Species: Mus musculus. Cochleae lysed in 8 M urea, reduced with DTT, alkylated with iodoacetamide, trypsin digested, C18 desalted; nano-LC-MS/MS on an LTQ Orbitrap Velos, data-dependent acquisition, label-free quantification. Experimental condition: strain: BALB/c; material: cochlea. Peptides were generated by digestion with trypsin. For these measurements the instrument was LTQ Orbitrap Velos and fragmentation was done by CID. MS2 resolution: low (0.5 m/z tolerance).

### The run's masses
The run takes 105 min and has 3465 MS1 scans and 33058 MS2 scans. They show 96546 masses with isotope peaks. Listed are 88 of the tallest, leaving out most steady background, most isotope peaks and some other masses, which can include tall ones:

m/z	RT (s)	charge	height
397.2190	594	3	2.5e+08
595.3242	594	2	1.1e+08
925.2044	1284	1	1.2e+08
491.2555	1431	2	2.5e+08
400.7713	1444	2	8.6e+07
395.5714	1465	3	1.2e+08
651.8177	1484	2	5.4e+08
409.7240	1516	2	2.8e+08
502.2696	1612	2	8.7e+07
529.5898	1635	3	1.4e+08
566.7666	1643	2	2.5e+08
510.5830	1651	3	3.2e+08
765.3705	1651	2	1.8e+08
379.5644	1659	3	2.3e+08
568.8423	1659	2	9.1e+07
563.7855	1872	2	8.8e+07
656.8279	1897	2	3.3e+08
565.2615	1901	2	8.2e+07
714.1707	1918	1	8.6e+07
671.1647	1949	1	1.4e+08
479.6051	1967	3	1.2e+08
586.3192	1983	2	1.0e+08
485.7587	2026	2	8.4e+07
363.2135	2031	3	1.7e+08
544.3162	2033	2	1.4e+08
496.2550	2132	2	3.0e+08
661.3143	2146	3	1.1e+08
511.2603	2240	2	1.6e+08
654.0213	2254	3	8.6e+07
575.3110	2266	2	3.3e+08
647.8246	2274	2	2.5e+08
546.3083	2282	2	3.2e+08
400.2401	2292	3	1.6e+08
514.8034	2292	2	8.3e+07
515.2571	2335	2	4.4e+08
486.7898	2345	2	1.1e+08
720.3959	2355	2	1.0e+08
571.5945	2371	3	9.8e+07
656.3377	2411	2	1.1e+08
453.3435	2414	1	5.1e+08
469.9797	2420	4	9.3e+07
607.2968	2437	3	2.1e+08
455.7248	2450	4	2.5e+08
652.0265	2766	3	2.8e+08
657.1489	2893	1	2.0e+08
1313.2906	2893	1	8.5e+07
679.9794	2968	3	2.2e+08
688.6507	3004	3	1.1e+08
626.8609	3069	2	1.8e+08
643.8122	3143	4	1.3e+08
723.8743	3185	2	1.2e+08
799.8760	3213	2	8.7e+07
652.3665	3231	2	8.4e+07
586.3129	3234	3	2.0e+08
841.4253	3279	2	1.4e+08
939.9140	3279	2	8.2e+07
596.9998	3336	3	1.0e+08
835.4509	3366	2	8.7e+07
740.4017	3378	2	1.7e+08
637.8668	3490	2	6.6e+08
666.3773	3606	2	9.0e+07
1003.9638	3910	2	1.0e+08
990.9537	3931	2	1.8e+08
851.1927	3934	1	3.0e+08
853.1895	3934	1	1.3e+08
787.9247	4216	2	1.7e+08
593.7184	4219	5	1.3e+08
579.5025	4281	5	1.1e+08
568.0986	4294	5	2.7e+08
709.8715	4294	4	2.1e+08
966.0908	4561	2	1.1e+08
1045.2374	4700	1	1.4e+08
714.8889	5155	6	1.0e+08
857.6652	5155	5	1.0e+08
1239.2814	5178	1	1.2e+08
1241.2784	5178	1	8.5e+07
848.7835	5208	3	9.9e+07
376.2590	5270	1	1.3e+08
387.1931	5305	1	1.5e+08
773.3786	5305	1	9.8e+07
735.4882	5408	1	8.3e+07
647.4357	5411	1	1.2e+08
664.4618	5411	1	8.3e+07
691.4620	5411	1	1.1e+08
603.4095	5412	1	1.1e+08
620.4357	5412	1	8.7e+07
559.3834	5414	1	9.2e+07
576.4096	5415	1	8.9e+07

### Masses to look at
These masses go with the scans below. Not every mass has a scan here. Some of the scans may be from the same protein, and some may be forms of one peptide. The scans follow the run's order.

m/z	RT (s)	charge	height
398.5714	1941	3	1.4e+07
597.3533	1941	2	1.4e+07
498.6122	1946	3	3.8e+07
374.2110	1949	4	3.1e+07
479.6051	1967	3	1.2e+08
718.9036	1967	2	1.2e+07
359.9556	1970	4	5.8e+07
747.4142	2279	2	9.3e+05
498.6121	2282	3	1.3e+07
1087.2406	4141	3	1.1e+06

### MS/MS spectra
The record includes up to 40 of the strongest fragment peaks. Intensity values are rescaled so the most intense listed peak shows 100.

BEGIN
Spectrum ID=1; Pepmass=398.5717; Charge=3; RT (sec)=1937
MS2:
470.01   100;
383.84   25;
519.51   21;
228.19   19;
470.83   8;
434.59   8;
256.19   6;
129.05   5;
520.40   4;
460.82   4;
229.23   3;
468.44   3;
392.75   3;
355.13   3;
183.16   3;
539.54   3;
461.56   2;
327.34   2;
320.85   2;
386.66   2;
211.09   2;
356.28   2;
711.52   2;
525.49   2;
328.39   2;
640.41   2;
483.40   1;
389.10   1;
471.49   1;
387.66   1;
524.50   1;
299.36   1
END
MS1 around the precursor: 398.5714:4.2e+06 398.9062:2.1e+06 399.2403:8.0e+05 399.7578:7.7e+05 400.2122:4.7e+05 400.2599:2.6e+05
Matched peaks: 470.01 (y10++), 519.51 (y11++), 228.19 (a2+), 434.59 (y9++), 256.19 (b2+), 460.82 (y10-H2O++), 468.44 (y4+), 392.75 (precursor-H2O+++), 539.54 (y5+), 327.34 (b3+), 320.85 (y6++), 711.52 (y7+)
Putative peptide: [+57.0215]-VVAGVATALAHK
Posterior probability: 0.90

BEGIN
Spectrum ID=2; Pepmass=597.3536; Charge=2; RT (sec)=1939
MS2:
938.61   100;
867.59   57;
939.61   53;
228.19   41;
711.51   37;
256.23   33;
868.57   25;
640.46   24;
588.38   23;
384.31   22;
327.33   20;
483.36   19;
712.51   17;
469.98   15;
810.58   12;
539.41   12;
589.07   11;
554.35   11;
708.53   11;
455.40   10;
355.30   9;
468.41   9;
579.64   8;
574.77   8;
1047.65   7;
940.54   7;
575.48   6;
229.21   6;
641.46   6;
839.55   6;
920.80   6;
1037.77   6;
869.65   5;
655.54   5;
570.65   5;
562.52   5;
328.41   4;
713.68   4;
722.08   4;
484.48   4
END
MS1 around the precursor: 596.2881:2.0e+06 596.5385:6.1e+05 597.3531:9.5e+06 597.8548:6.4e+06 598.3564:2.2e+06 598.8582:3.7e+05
The same neutral mass as scan 1, in a different charge state and at about the same time. The peaks in common include that scan's b2+, b3+, y4+, y5+, y7+ and y10++.
Matched peaks: 938.61 (y10+), 867.59 (y9+), 939.61 (y10+ isotope), 228.19 (a2+), 711.51 (y7+), 256.23 (b2+), 868.57 (y9+ isotope), 640.46 (y6+), 588.38 (precursor-H2O++), 384.31 (b4+), 327.33 (b3+), 483.36 (b5+), 712.51 (y7+ isotope), 469.98 (y10++), 810.58 (y8+), 539.41 (y5+), 554.35 (b6+), 708.53 (b8-H2O+), 455.40 (a5+), 355.30 (y3+), 468.41 (y4+), 1047.65 (b11+), 641.46 (y6+ isotope), 839.55 (b9+), 1037.77 (y11+), 655.54 (b7+), 484.48 (b5+ isotope)
Putative peptide: [+57.0215]-VVAGVATALAHK
Posterior probability: 0.85
Not ruled out: other (confidence 0.15)

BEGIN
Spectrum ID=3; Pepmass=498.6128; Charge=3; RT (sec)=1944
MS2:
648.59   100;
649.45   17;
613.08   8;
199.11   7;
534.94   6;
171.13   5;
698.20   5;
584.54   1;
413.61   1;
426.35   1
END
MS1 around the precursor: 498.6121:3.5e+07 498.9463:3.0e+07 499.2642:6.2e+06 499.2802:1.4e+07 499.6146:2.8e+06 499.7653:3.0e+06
Matched peaks: 648.59 (y12++), 613.08 (y11++), 199.11 (b2+), 534.94 (y9++), 171.13 (a2+), 698.20 (y13++), 426.35 (b5+)
Putative peptide: VVAGVATALAH[+57.0215]KYH
Posterior probability: 0.20
Not ruled out: VVAGVATALAHKYH[+57.0215] (confidence 0.20); other (confidence 0.60)
The fragments leave the site open.

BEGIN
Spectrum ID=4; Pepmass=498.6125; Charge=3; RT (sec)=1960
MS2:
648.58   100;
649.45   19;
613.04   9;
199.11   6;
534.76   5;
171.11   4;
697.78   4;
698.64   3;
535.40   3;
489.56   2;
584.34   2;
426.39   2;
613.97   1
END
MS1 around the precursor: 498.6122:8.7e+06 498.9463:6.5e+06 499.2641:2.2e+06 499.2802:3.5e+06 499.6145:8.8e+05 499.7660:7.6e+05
Matched peaks: 648.58 (y12++), 613.04 (y11++), 199.11 (b2+), 534.76 (y9++), 171.11 (a2+), 697.78 (y13++)
Putative peptide: VVAGVATALAH[+57.0215]KYH
Posterior probability: 0.20
Not ruled out: VVAGVATALAHKYH[+57.0215] (confidence 0.20); other (confidence 0.60)
The fragments leave the site open.

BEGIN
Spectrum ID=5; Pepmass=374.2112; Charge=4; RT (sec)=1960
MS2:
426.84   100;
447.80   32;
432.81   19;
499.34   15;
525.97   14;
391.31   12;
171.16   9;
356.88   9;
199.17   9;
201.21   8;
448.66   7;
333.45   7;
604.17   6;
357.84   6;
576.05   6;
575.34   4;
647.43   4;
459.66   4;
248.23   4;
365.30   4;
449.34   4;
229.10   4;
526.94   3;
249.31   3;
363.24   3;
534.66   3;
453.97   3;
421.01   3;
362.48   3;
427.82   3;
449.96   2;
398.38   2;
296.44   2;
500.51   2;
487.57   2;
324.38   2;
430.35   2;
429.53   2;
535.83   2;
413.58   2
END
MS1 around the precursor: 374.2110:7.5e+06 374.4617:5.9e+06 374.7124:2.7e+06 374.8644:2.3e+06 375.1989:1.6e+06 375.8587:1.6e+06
Matched peaks: 426.84 (y12-H2O+++ or b10++), 432.81 (y12+++), 499.34 (y8++), 525.97 (y9-H2O++), 171.16 (a2+), 356.88 (y5++ or y9+++), 199.17 (b2+)
Putative peptide: VVAGVATALAH[+57.0215]KYH
Posterior probability: 0.20
Not ruled out: VVAGVATALAHKYH[+57.0215] (confidence 0.20); other (confidence 0.60)
The fragments leave the site open.

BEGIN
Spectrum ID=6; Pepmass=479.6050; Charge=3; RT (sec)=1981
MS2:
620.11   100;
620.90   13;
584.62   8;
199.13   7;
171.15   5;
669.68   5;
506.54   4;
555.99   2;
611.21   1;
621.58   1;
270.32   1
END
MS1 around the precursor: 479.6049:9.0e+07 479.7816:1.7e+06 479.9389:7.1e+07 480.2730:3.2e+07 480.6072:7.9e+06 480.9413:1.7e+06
Matched peaks: 620.11 (y12++), 199.13 (b2+), 171.15 (a2+), 506.54 (y9++), 270.32 (b3+)
Putative peptide: VVAGVATALAHKYH
Posterior probability: 0.90

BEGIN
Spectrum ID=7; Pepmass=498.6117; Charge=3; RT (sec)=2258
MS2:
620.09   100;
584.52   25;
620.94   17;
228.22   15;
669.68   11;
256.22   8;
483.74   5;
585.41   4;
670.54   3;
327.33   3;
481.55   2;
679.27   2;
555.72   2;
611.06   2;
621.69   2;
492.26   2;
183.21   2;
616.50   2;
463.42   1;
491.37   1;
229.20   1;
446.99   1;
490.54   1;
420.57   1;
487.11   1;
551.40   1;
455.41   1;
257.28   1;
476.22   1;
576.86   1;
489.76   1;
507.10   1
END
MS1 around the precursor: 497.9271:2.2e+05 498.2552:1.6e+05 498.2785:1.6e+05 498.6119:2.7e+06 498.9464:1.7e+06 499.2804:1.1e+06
Compared with scan 6, this peptide measures about 57.02 Da heavier. The peaks in common include scan 6's y12++. Moved by the same mass: scan 6's b2+ to 256.22, b3+ to 327.33.
Matched peaks: 620.09 (y12++), 584.52 (y4+ or y11++), 228.22 (a2+), 669.68 (y13++), 256.22 (b2+), 327.33 (b3+)
Putative peptide: [+57.0215]-VVAGVATALAHKYH
Posterior probability: 0.65
Not ruled out: other (confidence 0.35)

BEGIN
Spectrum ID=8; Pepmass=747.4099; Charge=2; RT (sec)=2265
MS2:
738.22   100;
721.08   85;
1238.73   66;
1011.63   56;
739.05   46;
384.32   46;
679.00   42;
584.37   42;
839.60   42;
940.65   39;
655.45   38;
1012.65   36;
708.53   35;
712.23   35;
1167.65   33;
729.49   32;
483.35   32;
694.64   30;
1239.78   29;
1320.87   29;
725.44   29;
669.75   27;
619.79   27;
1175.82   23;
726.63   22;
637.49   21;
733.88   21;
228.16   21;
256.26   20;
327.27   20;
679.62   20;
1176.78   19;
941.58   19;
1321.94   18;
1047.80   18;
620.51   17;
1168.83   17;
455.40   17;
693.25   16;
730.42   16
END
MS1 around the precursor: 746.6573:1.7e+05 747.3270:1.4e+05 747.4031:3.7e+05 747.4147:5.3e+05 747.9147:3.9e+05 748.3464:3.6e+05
Relative to scan 6, the neutral mass is about 57.01 Da heavier. Recurring here: scan 6's y12++. Shifted by that mass: scan 6's b2+ to 256.26, b3+ to 327.27.
Matched peaks: 738.22 (precursor-H2O++), 1238.73 (y12+), 1011.63 (y9+), 384.32 (b4+), 584.37 (y4+), 839.60 (y7+ or b9+), 940.65 (y8+), 655.45 (y5+ or b7+), 1012.65 (y9+ isotope), 708.53 (b8-H2O+), 1167.65 (y11+), 483.35 (b5+), 1239.78 (y12+ isotope), 1320.87 (b13-H2O+), 669.75 (y13++), 619.79 (y12++), 1175.82 (b12+), 637.49 (b7-H2O+), 228.16 (a2+), 256.26 (b2+), 327.27 (b3+), 1176.78 (b12+ isotope), 941.58 (y8+ isotope), 1321.94 (b13-H2O+ isotope), 1047.80 (b11+), 1168.83 (y11+ isotope), 455.40 (a5+)
Putative peptide: [+57.0215]-VVAGVATALAHKYH
Posterior probability: 0.65
Not ruled out: other (confidence 0.35)

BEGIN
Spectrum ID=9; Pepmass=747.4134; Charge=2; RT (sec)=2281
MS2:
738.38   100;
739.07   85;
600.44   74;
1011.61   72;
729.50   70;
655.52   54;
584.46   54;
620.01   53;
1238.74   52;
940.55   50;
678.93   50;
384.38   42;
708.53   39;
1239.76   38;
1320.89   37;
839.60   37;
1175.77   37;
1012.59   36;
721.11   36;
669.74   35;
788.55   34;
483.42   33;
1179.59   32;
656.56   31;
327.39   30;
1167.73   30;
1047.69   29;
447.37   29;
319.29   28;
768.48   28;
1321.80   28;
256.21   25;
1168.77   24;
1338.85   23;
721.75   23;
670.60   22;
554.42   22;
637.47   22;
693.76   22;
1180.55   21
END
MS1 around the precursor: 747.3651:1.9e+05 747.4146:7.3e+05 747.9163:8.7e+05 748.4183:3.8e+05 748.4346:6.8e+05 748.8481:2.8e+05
Compared with scan 6, this peptide measures about 57.02 Da heavier. The peaks in common include that scan's y12++. Moved by the same mass: that scan's b2+ to 256.21, b3+ to 327.39.
Matched peaks: 738.38 (precursor-H2O++), 1011.61 (y9+), 655.52 (b7+ or y5+), 584.46 (y4+), 620.01 (y12++), 1238.74 (y12+), 940.55 (y8+), 384.38 (b4+), 708.53 (b8-H2O+), 1239.76 (y12+ isotope), 1320.89 (b13-H2O+), 839.60 (y7+), 1175.77 (b12+), 1012.59 (y9+ isotope), 669.74 (y13++), 483.42 (b5+), 327.39 (b3+), 1167.73 (y11+), 1047.69 (b11+), 447.37 (y3+), 319.29 (y2+), 768.48 (y6+), 1321.80 (b13-H2O+ isotope), 256.21 (b2+), 1168.77 (y11+ isotope), 1338.85 (b13+), 554.42 (b6+), 637.47 (b7-H2O+ or y5-H2O+)
Putative peptide: [+57.0215]-VVAGVATALAHKYH
Posterior probability: 0.70
Not ruled out: other (confidence 0.30)

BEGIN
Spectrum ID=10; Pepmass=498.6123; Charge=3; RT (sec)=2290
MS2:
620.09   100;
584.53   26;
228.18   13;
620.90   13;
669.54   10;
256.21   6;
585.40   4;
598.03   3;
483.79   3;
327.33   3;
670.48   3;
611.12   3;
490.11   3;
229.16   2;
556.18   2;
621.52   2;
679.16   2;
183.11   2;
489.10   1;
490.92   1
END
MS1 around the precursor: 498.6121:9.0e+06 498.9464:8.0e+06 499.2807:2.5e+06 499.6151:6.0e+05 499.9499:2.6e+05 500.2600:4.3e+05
Matched peaks: 620.09 (y12++), 584.53 (y4+ or y11++), 228.18 (a2+), 669.54 (y13++), 256.21 (b2+), 327.33 (b3+), 611.12 (y12-H2O++), 556.18 (y10++)
Putative peptide: [+57.0215]-VVAGVATALAHKYH
Posterior probability: 0.35
Not ruled out: other (confidence 0.65)

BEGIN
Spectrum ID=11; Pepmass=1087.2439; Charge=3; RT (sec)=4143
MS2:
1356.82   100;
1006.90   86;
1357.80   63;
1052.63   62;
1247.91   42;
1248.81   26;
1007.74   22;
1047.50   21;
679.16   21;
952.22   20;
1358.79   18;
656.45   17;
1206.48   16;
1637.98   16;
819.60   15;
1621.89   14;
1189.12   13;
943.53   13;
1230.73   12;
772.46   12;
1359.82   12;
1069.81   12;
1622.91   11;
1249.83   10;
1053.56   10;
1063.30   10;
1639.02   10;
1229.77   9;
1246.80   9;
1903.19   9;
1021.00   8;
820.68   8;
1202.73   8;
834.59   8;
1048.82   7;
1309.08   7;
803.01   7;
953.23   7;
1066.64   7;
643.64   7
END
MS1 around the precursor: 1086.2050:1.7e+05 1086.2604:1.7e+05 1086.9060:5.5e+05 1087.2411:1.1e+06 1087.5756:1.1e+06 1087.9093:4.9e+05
Matched peaks: 1356.82 (y12+), 1006.90 (y18++), 1357.80 (y12+ isotope), 1247.91 (b11+), 1248.81 (b11+ isotope), 1047.50 (b9+), 679.16 (y12++), 952.22 (b17++), 1637.98 (y15+), 819.60 (y15++), 1621.89 (b14+), 1230.73 (b11-NH3+), 772.46 (y6+), 1622.91 (b14+ isotope), 1063.30 (y19++), 1639.02 (y15+ isotope), 1229.77 (b11-H2O+), 1903.19 (b17+), 1309.08 (b24++), 643.64 (y5+)
Putative peptide: VNSIYQDKVSLPNYPAIPSDATLEIQNLR at M+1
Posterior probability: 0.85
Not ruled out: other (confidence 0.15)

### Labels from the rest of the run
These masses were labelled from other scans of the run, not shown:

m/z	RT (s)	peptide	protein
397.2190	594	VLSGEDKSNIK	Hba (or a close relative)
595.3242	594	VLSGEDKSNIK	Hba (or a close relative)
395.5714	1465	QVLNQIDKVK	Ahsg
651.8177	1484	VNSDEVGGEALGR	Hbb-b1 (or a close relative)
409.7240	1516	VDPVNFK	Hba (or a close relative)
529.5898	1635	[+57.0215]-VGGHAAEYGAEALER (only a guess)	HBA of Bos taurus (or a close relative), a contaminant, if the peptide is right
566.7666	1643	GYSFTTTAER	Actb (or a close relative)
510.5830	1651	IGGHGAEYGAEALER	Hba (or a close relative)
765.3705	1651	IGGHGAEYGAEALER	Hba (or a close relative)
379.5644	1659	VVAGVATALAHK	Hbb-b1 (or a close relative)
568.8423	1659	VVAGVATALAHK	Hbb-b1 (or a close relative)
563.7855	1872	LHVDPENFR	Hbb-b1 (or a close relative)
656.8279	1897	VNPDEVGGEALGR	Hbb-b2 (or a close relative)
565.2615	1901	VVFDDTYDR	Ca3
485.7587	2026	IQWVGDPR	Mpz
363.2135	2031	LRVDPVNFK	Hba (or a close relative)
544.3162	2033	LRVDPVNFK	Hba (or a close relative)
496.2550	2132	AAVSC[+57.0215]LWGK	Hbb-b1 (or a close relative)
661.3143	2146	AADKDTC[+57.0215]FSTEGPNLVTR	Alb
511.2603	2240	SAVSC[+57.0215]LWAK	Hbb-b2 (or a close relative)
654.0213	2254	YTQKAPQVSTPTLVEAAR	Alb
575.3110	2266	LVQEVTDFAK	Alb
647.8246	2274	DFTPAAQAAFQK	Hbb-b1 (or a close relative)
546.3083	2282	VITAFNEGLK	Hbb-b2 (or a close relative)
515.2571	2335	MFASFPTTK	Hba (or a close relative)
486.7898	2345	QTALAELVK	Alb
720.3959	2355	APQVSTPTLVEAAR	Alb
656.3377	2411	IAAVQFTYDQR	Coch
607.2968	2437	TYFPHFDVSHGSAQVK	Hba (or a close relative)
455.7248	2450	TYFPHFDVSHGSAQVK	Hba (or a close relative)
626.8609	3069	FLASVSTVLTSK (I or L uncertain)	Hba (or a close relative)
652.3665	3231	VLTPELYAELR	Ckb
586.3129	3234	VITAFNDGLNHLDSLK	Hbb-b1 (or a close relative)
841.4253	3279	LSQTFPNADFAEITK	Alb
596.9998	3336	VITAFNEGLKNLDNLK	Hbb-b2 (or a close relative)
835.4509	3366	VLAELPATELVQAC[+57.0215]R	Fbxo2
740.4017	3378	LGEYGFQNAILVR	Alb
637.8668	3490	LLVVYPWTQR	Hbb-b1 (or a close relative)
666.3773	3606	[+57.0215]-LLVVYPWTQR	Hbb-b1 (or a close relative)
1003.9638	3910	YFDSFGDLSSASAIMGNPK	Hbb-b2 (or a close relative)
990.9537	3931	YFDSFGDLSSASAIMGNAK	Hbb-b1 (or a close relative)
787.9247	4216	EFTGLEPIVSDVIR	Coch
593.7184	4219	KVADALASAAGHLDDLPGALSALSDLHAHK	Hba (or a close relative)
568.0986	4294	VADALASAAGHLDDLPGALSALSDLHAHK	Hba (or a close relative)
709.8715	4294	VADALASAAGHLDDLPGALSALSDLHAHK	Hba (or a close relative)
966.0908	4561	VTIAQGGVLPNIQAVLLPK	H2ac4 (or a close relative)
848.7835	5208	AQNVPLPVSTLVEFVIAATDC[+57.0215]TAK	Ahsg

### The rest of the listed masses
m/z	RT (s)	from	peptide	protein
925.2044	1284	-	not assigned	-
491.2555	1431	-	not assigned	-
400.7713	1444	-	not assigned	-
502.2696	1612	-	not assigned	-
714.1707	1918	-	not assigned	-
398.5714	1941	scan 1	[+57.0215]-VVAGVATALAHK	Hbb-b1 (or a close relative)
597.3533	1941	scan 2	[+57.0215]-VVAGVATALAHK	Hbb-b1 (or a close relative)
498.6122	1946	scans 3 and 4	VVAGVATALAH[+57.0215]KYH (only a guess)	Hbb-b1 (or a close relative), if the peptide is right
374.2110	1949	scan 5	VVAGVATALAH[+57.0215]KYH (only a guess)	Hbb-b1 (or a close relative), if the peptide is right
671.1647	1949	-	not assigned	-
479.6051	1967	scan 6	VVAGVATALAHKYH	Hbb-b1 (or a close relative)
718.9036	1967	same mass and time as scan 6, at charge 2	VVAGVATALAHKYH	Hbb-b1 (or a close relative)
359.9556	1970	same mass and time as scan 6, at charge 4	VVAGVATALAHKYH	Hbb-b1 (or a close relative)
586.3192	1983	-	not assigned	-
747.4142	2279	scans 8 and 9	[+57.0215]-VVAGVATALAHKYH (uncertain)	Hbb-b1 (or a close relative), if the peptide is right
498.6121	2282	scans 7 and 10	[+57.0215]-VVAGVATALAHKYH (uncertain)	Hbb-b1 (or a close relative), if the peptide is right
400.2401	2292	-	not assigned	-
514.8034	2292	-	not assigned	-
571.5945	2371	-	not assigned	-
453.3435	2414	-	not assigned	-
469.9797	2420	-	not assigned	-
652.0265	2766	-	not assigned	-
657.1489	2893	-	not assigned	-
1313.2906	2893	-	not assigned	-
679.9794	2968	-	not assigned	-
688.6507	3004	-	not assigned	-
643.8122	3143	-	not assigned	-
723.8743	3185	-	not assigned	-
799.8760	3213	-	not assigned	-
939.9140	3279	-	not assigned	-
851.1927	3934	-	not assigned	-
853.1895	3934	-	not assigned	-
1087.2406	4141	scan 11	VNSIYQDKVSLPNYPAIPSDATLEIQNLR at M+1	Acan
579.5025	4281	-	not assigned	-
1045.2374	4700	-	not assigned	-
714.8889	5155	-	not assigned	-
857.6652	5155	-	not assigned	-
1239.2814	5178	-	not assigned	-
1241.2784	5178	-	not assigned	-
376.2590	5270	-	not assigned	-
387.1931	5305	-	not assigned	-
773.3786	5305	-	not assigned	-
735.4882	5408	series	likely a PEG-type polymer or detergent, one of a series 44.026 Da apart in neutral mass	-
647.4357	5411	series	likely a PEG-type polymer or detergent, one of a series 44.026 Da apart in neutral mass	-
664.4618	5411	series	likely a PEG-type polymer or detergent, one of a series 44.026 Da apart in neutral mass	-
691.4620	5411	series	likely a PEG-type polymer or detergent, one of a series 44.026 Da apart in neutral mass	-
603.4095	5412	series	likely a PEG-type polymer or detergent, one of a series 44.026 Da apart in neutral mass	-
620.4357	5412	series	likely a PEG-type polymer or detergent, one of a series 44.026 Da apart in neutral mass	-
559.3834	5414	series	likely a PEG-type polymer or detergent, one of a series 44.026 Da apart in neutral mass	-
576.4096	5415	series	likely a PEG-type polymer or detergent, one of a series 44.026 Da apart in neutral mass	-

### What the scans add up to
- Scans 1, 2 and 6: 2 peptides of Hemoglobin subunit beta-1 (Hbb-b1, P02088). These scans cover residues 134-147 of its 147 residues. Each could also come from a close relative. Scans 3, 4, 5, 7, 8, 9 and 10 may belong here too.